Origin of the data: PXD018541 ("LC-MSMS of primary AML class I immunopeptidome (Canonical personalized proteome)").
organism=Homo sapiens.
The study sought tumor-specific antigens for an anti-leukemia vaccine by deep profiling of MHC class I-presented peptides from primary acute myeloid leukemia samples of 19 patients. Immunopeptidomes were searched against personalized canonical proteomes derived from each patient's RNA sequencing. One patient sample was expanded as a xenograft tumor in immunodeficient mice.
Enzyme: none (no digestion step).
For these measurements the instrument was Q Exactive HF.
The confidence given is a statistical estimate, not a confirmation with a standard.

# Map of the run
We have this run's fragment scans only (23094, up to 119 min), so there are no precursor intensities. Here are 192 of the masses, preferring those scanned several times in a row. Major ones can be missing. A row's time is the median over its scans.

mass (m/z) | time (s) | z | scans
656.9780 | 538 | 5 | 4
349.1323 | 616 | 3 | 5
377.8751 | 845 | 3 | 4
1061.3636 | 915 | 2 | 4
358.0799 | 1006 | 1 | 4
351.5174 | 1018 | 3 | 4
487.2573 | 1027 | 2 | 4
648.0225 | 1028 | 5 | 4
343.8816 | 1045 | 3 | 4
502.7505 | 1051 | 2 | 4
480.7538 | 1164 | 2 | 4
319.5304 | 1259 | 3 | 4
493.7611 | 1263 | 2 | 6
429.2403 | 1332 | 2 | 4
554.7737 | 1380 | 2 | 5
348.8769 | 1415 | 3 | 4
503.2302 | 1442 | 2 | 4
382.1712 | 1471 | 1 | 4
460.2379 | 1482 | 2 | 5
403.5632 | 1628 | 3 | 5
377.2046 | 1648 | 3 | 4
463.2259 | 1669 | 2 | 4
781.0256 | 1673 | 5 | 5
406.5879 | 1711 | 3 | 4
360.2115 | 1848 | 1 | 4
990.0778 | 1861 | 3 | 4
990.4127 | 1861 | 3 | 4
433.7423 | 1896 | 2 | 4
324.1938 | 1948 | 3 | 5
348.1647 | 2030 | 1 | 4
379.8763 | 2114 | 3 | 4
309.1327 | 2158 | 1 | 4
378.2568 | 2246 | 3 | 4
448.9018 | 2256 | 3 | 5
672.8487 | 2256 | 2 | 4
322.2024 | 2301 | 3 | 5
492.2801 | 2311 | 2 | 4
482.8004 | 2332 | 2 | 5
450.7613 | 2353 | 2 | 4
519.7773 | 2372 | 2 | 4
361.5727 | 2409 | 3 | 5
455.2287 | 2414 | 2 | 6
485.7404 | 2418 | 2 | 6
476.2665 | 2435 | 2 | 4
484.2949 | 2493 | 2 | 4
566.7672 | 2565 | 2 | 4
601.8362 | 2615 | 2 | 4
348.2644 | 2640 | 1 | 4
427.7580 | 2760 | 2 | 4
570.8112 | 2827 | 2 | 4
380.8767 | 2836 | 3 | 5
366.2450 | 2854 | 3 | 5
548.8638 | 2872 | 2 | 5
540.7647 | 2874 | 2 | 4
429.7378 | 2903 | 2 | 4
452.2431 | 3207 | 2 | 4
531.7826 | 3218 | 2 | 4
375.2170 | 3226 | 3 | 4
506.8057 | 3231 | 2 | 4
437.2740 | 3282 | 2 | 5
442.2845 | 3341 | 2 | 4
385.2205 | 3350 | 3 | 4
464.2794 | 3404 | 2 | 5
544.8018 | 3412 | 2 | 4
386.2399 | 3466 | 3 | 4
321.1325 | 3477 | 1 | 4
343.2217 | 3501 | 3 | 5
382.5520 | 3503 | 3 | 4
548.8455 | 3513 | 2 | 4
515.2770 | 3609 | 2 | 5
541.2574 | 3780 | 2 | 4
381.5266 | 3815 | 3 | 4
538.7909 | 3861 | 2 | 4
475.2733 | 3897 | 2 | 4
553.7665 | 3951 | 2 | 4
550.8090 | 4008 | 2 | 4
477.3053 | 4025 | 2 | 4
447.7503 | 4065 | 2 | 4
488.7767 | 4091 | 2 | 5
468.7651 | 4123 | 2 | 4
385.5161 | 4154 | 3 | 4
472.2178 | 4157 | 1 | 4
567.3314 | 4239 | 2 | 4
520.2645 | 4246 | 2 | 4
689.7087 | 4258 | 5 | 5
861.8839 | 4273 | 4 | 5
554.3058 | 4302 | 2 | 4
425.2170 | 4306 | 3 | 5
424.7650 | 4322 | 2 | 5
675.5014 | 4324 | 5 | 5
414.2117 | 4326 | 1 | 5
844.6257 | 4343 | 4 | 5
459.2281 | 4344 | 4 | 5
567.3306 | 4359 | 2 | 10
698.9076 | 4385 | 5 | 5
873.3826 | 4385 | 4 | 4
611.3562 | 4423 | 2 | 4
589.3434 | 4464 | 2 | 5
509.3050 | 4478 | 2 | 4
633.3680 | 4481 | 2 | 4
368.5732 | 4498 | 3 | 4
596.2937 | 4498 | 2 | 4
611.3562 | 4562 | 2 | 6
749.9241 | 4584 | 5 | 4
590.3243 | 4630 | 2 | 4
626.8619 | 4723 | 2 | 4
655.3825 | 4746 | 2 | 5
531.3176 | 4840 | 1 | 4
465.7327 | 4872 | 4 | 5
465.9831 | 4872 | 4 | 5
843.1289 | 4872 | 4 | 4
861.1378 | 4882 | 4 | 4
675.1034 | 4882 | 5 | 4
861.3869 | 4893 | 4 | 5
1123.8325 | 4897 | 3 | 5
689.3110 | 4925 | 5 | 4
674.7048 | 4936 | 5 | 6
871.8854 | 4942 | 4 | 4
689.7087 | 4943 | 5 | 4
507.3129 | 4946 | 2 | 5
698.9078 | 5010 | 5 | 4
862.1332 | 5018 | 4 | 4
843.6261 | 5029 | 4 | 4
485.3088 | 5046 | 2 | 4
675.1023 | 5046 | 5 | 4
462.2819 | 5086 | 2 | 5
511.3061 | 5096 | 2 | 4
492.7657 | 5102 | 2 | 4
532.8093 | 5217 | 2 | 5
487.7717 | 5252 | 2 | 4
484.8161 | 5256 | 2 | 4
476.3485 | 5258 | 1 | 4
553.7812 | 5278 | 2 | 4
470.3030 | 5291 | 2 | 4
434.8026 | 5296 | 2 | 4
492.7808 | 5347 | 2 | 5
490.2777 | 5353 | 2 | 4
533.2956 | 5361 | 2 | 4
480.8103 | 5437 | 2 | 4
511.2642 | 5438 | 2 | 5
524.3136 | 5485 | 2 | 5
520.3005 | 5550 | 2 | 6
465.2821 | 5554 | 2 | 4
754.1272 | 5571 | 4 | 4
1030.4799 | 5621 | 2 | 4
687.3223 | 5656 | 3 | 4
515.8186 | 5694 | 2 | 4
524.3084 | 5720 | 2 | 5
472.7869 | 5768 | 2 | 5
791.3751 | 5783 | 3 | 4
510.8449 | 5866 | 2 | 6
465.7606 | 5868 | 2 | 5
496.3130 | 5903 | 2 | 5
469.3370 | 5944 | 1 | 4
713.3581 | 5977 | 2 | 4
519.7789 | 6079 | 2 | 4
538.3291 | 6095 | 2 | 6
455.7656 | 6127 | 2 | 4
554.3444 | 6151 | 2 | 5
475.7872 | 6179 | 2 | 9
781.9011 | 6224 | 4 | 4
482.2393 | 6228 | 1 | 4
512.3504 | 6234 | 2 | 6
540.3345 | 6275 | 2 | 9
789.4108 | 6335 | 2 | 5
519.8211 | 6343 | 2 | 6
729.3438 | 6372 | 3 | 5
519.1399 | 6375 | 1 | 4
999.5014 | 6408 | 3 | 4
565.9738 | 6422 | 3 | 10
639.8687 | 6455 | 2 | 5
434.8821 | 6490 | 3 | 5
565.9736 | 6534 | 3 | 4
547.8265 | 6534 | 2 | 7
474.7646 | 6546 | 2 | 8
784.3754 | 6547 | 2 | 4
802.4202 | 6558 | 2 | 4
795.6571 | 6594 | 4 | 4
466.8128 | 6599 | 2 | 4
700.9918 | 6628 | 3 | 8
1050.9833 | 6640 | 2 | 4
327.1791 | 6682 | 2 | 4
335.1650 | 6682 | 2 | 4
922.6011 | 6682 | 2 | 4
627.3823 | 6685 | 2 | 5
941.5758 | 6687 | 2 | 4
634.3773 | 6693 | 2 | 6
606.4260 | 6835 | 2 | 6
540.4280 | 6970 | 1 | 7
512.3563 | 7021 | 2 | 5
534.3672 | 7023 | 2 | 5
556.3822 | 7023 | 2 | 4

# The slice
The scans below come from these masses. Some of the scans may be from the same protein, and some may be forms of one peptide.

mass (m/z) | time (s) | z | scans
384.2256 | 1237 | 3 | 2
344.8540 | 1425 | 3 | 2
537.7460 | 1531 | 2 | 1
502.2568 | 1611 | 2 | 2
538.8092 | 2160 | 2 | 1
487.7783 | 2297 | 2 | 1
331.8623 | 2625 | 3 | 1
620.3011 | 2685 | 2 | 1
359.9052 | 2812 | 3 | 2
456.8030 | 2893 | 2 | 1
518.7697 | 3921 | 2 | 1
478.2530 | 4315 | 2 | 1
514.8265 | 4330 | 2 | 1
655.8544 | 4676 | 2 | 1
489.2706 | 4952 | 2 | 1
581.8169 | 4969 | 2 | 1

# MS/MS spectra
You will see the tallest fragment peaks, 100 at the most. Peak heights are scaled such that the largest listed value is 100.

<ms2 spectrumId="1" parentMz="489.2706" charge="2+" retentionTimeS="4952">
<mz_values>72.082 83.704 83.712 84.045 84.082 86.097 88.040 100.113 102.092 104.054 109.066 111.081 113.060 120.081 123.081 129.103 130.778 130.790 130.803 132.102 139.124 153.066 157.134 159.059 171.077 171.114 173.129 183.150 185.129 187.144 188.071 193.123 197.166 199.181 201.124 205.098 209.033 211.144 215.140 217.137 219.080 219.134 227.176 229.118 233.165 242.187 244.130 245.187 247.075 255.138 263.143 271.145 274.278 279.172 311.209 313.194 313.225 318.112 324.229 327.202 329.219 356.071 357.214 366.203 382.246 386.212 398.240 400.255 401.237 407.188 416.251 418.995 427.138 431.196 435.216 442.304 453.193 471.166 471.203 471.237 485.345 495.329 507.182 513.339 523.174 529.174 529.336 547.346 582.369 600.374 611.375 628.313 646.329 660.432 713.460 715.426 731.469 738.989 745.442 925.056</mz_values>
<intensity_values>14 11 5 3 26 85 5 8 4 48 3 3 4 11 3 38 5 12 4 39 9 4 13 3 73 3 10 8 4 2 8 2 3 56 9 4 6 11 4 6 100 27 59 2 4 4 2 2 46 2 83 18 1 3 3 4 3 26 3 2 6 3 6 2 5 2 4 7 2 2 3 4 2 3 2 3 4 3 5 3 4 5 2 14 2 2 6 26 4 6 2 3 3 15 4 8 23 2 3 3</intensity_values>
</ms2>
Explained peaks: 84.08 imm. K-NH3, 86.10 imm. L/I, 88.04 a1, 104.05 imm. M, 132.10 y1, 157.13 int AL-CO, 185.13 int AL, 201.12 y2-H2O, 219.08 a2, 219.13 y2, 242.19 int LK, 247.08 b2, 271.15 b5-H2O²⁺, 311.21 int LKS-H2O, 313.23 int ALK, 318.11 b3, 329.22 int LKS, 400.26 int ALKS, 401.24 y4-H2O, 416.25 int KSLS, 431.20 b4, 442.30 int LKSL, 529.34 y5-H2O, 547.35 y5, 628.31 b6-H2O, 646.33 b6, 660.43 y6, 713.46 y7-H2O, 731.47 y7
Top hit: DMALKSLSL, 99%
Source protein: Unhealthy ribosome biogenesis protein 2 homolog (URB2, Q14146)

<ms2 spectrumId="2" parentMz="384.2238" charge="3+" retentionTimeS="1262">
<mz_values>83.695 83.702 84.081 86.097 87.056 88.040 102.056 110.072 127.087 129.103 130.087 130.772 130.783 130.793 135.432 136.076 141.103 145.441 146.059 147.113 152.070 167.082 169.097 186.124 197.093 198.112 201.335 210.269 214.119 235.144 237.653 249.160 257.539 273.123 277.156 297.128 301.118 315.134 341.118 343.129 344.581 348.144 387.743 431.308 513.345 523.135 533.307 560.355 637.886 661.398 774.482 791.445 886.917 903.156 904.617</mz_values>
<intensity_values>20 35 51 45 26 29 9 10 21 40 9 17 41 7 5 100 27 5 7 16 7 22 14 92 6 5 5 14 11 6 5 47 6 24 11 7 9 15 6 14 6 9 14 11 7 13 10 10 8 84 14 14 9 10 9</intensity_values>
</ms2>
Explained peaks: 84.08 imm. K-NH3, 86.10 imm. L/I, 87.06 a1, 102.06 imm. E, 129.10 y1-H2O, 130.09 y1-NH3, 136.08 imm. Y, 147.11 y1, 186.12 a2, 197.09 b2-NH3, 214.12 b2, 249.16 int YL-CO, 277.16 int YL, 387.74 y6²⁺, 431.31 y3, 560.36 y4, 661.40 y5, 774.48 y6
Top hit: NVYLTERKK, 99%
Source protein: Histone-lysine N-methyltransferase SETD2 (SETD2, Q9BYW2)

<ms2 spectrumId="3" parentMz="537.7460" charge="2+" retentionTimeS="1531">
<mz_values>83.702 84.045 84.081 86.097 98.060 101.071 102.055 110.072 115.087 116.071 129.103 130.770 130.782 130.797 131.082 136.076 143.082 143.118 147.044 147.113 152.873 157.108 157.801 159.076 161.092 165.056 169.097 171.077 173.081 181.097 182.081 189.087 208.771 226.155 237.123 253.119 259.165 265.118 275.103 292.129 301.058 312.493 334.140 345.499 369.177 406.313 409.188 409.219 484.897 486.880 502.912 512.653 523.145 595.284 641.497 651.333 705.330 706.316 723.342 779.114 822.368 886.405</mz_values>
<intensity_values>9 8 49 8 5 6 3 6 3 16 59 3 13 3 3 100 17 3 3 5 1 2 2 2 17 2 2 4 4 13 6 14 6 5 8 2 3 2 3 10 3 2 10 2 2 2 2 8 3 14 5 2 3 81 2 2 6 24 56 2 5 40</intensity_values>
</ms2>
Explained peaks: 84.05 imm. E-H2O, 101.07 imm. Q, 102.06 imm. E, 136.08 imm. Y, 161.09 a2, 171.08 b2-H2O, 182.08 y1, 189.09 b2, 237.12 int TY-CO, 253.12 y2, 265.12 int TY, 292.13 int YQ, 334.14 b3-H2O, 409.22 y3, 595.28 y5, 705.33 y6-H2O, 706.32 y6-NH3, 723.34 y6, 822.37 b7, 886.41 y7
Top hit: STYQGERAY, 99%
Source protein: Regulator of nonsense transcripts 1 (UPF1, Q92900)

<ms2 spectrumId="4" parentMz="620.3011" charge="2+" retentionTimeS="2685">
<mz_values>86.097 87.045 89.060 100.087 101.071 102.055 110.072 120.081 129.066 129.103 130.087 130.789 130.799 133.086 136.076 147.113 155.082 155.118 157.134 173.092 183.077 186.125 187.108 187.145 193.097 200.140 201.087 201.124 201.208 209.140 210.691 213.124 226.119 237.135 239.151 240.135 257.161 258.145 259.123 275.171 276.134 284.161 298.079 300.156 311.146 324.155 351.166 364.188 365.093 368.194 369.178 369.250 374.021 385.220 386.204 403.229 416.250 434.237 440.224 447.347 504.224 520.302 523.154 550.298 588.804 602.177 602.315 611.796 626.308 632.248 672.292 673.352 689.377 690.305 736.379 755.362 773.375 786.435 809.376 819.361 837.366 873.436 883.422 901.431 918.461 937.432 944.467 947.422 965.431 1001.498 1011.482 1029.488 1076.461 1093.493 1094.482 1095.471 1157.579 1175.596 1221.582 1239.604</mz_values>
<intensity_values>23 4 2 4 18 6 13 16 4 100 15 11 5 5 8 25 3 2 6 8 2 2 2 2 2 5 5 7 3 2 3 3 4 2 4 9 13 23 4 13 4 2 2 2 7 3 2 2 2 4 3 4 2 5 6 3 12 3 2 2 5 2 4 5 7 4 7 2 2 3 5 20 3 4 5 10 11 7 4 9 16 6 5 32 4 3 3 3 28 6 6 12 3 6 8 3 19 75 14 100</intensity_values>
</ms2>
Explained peaks: 101.07 imm. Q, 102.06 a1, 120.08 imm. F, 129.10 y1-H2O, 130.09 y1-NH3, 147.11 y1, 173.09 a2, 183.08 b2-H2O, 201.09 b2, 257.16 y2-H2O, 258.15 y2-NH3, 275.17 y2, 385.22 y3-H2O, 386.20 y3-NH3, 403.23 y3, 440.22 b4-CH4SO, 504.22 b4, 550.30 y4, 626.31 b5-CH4SO, 672.29 b5-H2O, 690.31 b5, 736.38 y5, 773.38 b6-CH4SO, 809.38 a6, 819.36 b6-H2O, 837.37 b6, 901.43 b7-CH4SO, 937.43 a7, 947.42 b7-H2O, 965.43 b7, 1029.49 b8-CH4SO, 1076.46 b8-NH3, 1093.49 b8
Top hit: EAM[Oxidation]RWFQQK, 99%
Source protein: Large ribosomal subunit protein uL5 (RPL11, P62913)

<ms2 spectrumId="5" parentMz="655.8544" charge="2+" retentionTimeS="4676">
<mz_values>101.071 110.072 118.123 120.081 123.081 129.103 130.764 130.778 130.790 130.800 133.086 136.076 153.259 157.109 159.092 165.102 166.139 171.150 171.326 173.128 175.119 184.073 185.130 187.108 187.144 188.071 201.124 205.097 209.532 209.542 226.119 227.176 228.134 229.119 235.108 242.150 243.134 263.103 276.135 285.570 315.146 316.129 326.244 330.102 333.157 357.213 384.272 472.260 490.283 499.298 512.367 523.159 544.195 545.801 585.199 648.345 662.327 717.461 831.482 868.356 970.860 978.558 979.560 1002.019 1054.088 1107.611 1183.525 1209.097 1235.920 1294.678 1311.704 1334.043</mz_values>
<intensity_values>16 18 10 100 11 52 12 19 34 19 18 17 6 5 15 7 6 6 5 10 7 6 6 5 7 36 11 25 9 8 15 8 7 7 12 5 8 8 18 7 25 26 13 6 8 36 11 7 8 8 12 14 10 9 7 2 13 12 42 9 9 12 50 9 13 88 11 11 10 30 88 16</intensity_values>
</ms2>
Explained peaks: 101.07 imm. Q, 120.08 imm. F, 159.09 imm. W, 205.10 y1, 315.15 y2-H2O, 316.13 y2-NH3, 333.16 y2, 384.27 b3, 512.37 b4, 831.48 b7, 978.56 b8
Top hit: RVKKGFDFQW, 99%
Source protein: Regulator of nonsense transcripts 1 (UPF1, Q92900)

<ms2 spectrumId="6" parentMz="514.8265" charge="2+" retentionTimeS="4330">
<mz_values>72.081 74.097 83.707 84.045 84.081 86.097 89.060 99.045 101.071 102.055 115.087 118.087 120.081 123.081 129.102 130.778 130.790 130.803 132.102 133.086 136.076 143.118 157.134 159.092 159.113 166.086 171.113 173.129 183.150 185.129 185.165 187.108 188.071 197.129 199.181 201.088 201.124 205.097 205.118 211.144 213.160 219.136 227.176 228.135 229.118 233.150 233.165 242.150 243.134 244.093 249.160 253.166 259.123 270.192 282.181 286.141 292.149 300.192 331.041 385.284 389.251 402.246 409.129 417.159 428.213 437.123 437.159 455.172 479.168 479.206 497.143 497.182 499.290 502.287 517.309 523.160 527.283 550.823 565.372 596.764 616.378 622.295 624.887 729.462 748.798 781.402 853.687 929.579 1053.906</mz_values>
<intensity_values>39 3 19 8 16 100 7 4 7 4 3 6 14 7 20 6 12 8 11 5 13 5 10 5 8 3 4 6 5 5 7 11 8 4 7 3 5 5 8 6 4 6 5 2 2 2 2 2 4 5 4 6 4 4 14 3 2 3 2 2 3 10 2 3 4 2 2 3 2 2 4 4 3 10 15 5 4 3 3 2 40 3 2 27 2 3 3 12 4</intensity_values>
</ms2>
Explained peaks: 72.08 imm. V, 84.05 imm. Q-NH3, 86.10 imm. L/I, 101.07 imm. Q, 132.10 y1, 159.11 a2, 173.13 int SL-CO, 185.17 int LV-CO, 187.11 b2, 199.18 int LL-CO, 201.12 int SL, 213.16 int LV, 227.18 int LL, 228.14 int VQ, 233.15 y2, 282.18 b3-H2O, 300.19 b3, 389.25 y3, 517.31 y4, 616.38 y5, 729.46 y6, 929.58 y8
Top hit: VSLLVQRTI, 99%
Source protein: Ribosomal protein uL30-like (RPL7L1, Q6DKI1)

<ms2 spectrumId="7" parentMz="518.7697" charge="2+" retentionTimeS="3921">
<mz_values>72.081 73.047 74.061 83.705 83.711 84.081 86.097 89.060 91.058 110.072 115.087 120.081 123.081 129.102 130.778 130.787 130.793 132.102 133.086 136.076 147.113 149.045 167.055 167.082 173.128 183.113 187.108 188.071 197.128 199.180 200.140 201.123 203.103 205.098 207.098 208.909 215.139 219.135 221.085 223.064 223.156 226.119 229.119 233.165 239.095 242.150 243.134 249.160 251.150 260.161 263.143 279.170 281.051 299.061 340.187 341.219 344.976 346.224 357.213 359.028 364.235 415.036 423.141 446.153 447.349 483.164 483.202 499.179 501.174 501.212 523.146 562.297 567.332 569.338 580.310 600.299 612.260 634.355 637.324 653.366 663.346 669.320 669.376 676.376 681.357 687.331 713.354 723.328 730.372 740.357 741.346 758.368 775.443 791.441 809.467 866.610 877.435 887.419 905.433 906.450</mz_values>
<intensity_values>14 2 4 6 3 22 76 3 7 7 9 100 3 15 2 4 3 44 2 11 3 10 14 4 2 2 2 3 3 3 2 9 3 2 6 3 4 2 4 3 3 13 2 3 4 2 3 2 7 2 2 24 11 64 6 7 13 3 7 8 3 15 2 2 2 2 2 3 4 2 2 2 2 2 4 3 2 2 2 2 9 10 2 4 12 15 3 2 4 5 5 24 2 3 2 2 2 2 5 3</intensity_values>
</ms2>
Explained peaks: 84.08 imm. K-NH3, 86.10 imm. L/I, 120.08 imm. F, 132.10 y1, 201.12 int LD-CO, 229.12 int LD, 279.17 y2, 340.19 b3-NH3, 357.21 b3, 446.15 int DENS, 600.30 b5, 669.32 b6-H2O, 687.33 b6, 730.37 a7, 740.36 b7-H2O, 741.35 b7-NH3, 758.37 b7, 887.42 b8-H2O, 905.43 b8
Top hit: KLDENSAFL, 90%
Source protein: Spectrin alpha chain, non-erythrocytic 1 (SPTAN1, Q13813)

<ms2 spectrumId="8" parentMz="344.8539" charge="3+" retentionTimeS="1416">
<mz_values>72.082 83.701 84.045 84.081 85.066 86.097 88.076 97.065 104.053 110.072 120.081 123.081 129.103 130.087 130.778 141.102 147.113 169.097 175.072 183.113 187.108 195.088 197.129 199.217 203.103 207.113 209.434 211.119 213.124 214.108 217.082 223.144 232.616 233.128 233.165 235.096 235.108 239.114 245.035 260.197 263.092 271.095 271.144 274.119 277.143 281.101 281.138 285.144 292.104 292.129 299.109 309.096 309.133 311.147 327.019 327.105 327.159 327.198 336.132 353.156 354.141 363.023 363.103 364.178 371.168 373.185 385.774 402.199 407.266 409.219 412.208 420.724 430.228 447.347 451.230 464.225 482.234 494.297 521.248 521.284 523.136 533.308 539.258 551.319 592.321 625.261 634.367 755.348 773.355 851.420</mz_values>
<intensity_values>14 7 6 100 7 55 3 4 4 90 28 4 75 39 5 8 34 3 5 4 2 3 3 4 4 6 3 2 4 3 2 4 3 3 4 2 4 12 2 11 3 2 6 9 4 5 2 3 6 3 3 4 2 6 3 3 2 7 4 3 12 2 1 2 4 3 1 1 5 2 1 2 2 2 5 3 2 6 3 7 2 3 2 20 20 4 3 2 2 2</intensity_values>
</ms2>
Explained peaks: 84.08 imm. K-NH3, 86.10 imm. L/I, 110.07 imm. H, 120.08 imm. F, 129.10 y1-H2O, 130.09 y1-NH3, 147.11 y1, 207.11 int SF-CO, 211.12 a2, 217.08 int TD, 232.62 b4-H2O²⁺, 235.11 int SF, 239.11 b2, 260.20 y2, 274.12 int GSF-H2O, 292.13 int GSF, 336.13 b3-H2O, 354.14 b3, 402.20 int TDKG, 407.27 y3, 464.23 b4-H2O, 482.23 b4, 494.30 y4, 521.25 b5-H2O, 533.31 y5-H2O, 539.26 b5, 551.32 y5, 755.35 b7-H2O, 773.36 b7
Top hit: HTDKGSFLK, 99%
Source protein: ATPase family AAA domain-containing protein 5 (ATAD5, Q96QE3)

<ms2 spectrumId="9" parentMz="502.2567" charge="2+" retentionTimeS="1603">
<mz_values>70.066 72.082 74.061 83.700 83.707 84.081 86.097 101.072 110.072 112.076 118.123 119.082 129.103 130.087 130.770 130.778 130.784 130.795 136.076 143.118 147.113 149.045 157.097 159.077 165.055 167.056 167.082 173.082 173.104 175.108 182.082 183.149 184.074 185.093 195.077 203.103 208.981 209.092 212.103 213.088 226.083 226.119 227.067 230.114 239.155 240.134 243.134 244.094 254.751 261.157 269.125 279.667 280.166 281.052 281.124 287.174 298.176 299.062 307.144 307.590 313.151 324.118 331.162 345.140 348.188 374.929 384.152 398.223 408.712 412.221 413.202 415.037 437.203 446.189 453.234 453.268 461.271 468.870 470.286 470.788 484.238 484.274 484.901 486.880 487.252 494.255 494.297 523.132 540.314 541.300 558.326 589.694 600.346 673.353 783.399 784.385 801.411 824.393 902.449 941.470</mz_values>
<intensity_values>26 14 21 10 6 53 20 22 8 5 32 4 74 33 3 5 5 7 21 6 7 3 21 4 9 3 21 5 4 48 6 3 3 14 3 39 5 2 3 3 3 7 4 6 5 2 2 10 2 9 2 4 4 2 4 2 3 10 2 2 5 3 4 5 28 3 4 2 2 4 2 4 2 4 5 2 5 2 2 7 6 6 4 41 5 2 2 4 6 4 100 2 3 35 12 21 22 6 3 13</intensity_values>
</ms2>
Explained peaks: 70.07 imm. P, 74.06 a1, 84.08 imm. K-NH3, 86.10 imm. L/I, 101.07 imm. Q, 129.10 y1-H2O, 130.09 y1-NH3, 147.11 y1, 175.11 a2, 185.09 b2-H2O, 203.10 b2, 212.10 int TQ-H2O, 213.09 int DP, 230.11 int TQ, 244.09 int QD, 261.16 y2, 279.67 y5²⁺, 280.17 int PLS-H2O, 298.18 int PLS, 313.15 b3-H2O, 331.16 b3, 345.14 int TQD, 348.19 y3, 412.22 int PLSN, 413.20 int DPLS, 446.19 b4, 461.27 y4, 540.31 y5-H2O, 541.30 y5-NH3, 558.33 y5, 673.35 y6, 783.40 y7-H2O, 784.39 y7-NH3, 801.41 y7
Top hit: TTQDPLSNK, 99%
Source protein: DNA polymerase zeta catalytic subunit (REV3L, O60673)

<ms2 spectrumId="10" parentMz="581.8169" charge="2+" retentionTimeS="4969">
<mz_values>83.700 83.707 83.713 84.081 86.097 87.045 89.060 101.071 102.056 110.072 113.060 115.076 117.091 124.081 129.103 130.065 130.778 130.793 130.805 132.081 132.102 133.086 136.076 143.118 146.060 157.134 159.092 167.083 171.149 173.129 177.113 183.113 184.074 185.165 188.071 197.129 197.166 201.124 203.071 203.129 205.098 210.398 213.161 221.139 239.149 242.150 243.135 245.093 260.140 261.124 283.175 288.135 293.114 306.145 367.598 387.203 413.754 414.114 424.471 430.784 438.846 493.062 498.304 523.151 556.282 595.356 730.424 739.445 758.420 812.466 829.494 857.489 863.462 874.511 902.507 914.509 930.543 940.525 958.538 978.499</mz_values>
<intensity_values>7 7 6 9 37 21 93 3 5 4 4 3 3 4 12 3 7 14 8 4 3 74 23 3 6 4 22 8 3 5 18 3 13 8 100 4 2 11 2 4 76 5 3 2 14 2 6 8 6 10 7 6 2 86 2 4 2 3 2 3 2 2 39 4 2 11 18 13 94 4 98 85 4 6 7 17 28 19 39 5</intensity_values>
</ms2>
Explained peaks: 86.10 imm. L/I, 102.06 imm. E, 136.08 imm. Y, 159.09 imm. W, 173.13 int VT-CO, 183.11 int VT-H2O, 185.17 int IV-CO, 201.12 int VT, 205.10 y1, 213.16 int IV, 261.12 int PY, 288.14 y2-H2O, 306.15 y2, 387.20 y3-H2O, 498.30 b4, 595.36 b5, 730.42 a6, 758.42 b6, 829.49 a7, 857.49 b7, 930.54 a8, 940.53 b8-H2O, 958.54 b8
Top hit: RIVEPYVTW, 98%
Source protein: Ribosomal protein uL30-like (RPL7L1, Q6DKI1)

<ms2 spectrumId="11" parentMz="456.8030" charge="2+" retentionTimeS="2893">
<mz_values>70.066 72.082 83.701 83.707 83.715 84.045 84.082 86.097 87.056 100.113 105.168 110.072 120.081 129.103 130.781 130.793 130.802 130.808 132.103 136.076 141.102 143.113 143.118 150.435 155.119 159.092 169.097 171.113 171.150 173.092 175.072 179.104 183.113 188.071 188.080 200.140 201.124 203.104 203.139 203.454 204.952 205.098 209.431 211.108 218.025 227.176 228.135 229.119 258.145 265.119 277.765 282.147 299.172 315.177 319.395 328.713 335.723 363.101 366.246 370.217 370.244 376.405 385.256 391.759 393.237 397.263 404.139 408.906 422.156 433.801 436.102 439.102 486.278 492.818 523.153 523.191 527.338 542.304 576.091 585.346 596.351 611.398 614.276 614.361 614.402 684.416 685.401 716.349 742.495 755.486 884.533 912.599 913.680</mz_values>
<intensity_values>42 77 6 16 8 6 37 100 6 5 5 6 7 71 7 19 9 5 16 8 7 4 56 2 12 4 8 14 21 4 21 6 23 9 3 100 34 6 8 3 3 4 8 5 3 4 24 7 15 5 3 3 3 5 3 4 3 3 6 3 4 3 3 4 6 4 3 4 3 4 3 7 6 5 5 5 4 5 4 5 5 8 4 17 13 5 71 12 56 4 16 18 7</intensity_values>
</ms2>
Explained peaks: nothing assigned
Top hit: unknown

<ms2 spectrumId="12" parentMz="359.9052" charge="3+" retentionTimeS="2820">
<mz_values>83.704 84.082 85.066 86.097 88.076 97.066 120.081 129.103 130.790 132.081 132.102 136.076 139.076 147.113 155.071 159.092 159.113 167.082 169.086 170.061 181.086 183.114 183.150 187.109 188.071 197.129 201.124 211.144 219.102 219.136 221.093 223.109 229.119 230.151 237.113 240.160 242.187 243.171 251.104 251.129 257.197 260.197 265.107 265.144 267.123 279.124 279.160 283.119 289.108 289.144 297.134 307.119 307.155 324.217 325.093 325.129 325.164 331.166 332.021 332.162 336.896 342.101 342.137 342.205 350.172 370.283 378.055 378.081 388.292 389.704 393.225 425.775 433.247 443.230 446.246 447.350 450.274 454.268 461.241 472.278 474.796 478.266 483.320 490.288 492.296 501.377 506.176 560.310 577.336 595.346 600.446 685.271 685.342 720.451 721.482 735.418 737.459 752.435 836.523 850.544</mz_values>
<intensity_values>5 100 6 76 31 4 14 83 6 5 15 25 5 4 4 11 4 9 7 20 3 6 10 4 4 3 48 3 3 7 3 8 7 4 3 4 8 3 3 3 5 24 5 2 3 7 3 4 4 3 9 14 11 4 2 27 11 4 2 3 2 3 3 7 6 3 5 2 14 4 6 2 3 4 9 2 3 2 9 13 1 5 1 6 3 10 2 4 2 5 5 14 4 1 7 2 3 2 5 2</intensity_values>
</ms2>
Explained peaks: 84.08 imm. K-NH3, 86.10 imm. L/I, 132.10 y1, 136.08 imm. Y, 211.14 b2-NH3, 242.19 y2-H2O, 243.17 y2-NH3, 260.20 y2, 332.16 int VSY-H2O, 350.17 int VSY, 370.28 y3-H2O, 388.29 y3, 425.78 y7²⁺, 450.27 a4, 461.24 b4-NH3, 478.27 b4, 501.38 y4, 560.31 b5-NH3, 577.34 b5, 600.45 y5, 850.54 y7
Top hit: KVSYVIKKL, 99%
Source protein: Metastasis-associated in colon cancer protein 1 (MACC1, Q6ZN28)

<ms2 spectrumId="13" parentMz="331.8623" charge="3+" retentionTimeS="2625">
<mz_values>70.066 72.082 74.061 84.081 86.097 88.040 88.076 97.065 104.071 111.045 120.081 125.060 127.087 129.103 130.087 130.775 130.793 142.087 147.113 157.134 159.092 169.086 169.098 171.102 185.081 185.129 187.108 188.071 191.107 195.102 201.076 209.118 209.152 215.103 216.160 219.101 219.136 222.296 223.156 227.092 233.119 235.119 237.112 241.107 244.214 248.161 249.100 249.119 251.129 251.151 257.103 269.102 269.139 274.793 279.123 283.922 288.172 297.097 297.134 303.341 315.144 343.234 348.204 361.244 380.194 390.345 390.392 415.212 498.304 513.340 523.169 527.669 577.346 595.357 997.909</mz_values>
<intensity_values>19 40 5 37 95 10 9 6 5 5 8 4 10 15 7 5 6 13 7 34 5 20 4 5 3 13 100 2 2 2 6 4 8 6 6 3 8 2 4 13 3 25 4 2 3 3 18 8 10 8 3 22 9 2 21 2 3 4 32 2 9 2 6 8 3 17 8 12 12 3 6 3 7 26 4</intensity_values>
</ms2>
Explained peaks: 70.07 imm. P, 72.08 imm. V, 74.06 y1²⁺, 84.08 imm. K-NH3, 86.10 imm. L/I, 88.04 a1, 129.10 y1-H2O, 130.09 y1-NH3, 147.11 y1, 187.11 a2, 215.10 b2, 248.16 y2, 343.23 y3-H2O, 348.20 int PHL, 361.24 y3, 498.30 y4, 577.35 y5-H2O, 595.36 y5
Top hit: DVLAPHLTK, 99%
Source protein: Unconventional myosin-XVIIIa (MYO18A, Q92614)

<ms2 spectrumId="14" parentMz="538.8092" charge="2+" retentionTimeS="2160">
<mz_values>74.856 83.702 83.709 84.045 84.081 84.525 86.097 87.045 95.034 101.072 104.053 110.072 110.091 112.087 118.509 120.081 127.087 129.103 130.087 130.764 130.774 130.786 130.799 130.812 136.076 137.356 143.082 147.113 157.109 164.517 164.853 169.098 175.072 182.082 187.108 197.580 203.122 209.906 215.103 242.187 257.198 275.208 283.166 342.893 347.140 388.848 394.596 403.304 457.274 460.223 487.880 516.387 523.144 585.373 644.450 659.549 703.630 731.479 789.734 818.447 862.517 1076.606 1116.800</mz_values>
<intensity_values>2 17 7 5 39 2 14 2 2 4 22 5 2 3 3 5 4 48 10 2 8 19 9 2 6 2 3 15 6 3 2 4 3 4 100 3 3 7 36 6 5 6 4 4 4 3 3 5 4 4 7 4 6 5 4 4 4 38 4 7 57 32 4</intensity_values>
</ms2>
Explained peaks: 84.05 imm. Q-NH3, 84.08 imm. K-NH3, 86.10 imm. L/I, 101.07 imm. Q, 104.05 imm. M, 129.10 y1-H2O, 130.09 y1-NH3, 147.11 y1, 187.11 a2, 215.10 b2, 242.19 int LK, 257.20 y2-H2O, 275.21 y2, 347.14 int MSQ, 403.30 y3, 460.22 int MSQL, 516.39 y4, 644.45 y5, 731.48 y6, 862.52 y7
Top hit: DVMSQLKKK, 99%
Source protein: Probable ATP-dependent RNA helicase DDX27 (DDX27, Q96GQ7)

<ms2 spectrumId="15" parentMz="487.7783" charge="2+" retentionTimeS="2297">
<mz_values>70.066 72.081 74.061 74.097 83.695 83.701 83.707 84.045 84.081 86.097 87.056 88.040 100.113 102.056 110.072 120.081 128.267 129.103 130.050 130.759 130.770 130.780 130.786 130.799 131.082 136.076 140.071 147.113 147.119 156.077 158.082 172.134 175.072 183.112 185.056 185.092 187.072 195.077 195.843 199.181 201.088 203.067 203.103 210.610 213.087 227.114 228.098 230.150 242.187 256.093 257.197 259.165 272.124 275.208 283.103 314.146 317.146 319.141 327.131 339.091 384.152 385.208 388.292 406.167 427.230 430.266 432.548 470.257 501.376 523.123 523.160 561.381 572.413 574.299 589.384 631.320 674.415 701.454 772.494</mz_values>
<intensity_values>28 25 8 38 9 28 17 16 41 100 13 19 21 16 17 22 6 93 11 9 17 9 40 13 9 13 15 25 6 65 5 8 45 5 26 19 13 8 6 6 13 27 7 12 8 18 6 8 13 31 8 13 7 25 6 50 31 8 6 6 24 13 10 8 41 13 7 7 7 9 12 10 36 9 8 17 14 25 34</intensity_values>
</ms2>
Explained peaks: 84.05 imm. E-H2O, 84.08 imm. K-NH3, 86.10 imm. L/I, 88.04 a1, 102.06 imm. E, 129.10 y1-H2O, 147.11 y1, 175.07 a2, 185.06 b2-H2O, 203.07 b2, 256.09 b3-H2O, 257.20 y2-H2O, 272.12 int AEA, 275.21 y2, 385.21 int AEAL, 388.29 y3, 430.27 y8²⁺, 501.38 y4, 572.41 y5, 701.45 y6, 772.49 y7
Top hit: DSAEALLKK, 99%
Source protein: Spectrin alpha chain, non-erythrocytic 1 (SPTAN1, Q13813)

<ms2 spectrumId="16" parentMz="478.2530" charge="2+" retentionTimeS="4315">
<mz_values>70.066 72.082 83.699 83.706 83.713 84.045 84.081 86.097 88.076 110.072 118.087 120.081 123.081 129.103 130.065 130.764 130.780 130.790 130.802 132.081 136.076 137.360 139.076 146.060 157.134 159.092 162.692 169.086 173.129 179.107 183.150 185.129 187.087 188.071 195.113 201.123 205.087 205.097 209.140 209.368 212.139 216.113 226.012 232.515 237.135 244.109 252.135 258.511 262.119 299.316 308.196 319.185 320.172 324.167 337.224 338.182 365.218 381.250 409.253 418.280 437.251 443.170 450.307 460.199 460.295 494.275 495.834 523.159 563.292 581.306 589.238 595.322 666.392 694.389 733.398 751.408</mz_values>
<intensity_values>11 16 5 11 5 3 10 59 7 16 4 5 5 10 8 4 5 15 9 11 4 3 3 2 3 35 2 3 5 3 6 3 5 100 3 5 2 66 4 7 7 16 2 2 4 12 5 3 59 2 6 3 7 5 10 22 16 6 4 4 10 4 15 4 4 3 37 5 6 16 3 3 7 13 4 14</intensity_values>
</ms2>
Explained peaks: 72.08 imm. V, 86.10 imm. L/I, 110.07 imm. H, 159.09 imm. W, 173.13 a2, 187.09 y1-H2O, 201.12 b2, 205.10 y1, 209.14 int HV-CO, 237.14 int HV, 244.11 y2-H2O, 262.12 y2, 320.17 b3-H2O, 324.17 int SHV, 338.18 b3, 409.25 a4, 437.25 b4, 563.29 b6-H2O, 581.31 b6, 666.39 a7, 694.39 b7, 733.40 b8-H2O, 751.41 b8
Top hit: LSHVSGLGW, 99%
Source protein: Dehydrogenase/reductase SDR family member 1 (DHRS1, Q96LJ7)

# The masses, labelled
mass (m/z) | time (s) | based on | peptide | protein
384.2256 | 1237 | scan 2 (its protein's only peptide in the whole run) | NVYLTERKK | SETD2 (rests on one peptide)
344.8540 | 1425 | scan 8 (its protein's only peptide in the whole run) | HTDKGSFLK | ATAD5 (rests on one peptide)
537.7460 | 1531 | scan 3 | STYQGERAY | UPF1
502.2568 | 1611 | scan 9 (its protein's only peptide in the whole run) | TTQDPLSNK | REV3L (rests on one peptide)
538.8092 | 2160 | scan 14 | DVMSQLKKK | DDX27
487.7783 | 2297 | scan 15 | DSAEALLKK | SPTAN1
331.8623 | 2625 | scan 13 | DVLAPHLTK | MYO18A
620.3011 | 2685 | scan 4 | EAM[Oxidation]RWFQQK | RPL11
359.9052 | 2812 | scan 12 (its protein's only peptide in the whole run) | KVSYVIKKL | MACC1 (rests on one peptide)
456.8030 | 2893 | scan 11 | not assigned | -
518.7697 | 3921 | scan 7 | KLDENSAFL | SPTAN1
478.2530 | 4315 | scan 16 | LSHVSGLGW | DHRS1
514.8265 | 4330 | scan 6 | VSLLVQRTI | RPL7L1
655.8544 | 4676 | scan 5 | RVKKGFDFQW | UPF1
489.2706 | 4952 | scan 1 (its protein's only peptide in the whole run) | DMALKSLSL | URB2 (rests on one peptide)
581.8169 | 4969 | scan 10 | RIVEPYVTW | RPL7L1

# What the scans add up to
- Scans 3 and 5: 2 peptides of Regulator of nonsense transcripts 1 (UPF1, Q92900). These scans cover residues 741-750 and 1110-1118 of its 1129 residues.
- Scans 6 and 10: 2 peptides of Ribosomal protein uL30-like (RPL7L1, Q6DKI1). These scans cover residues 108-116 and 141-149 of its 255 residues.
- Scans 7 and 15: 2 peptides of Spectrin alpha chain, non-erythrocytic 1 (SPTAN1, Q13813). These scans cover residues 923-931 and 1971-1979 of its 2472 residues.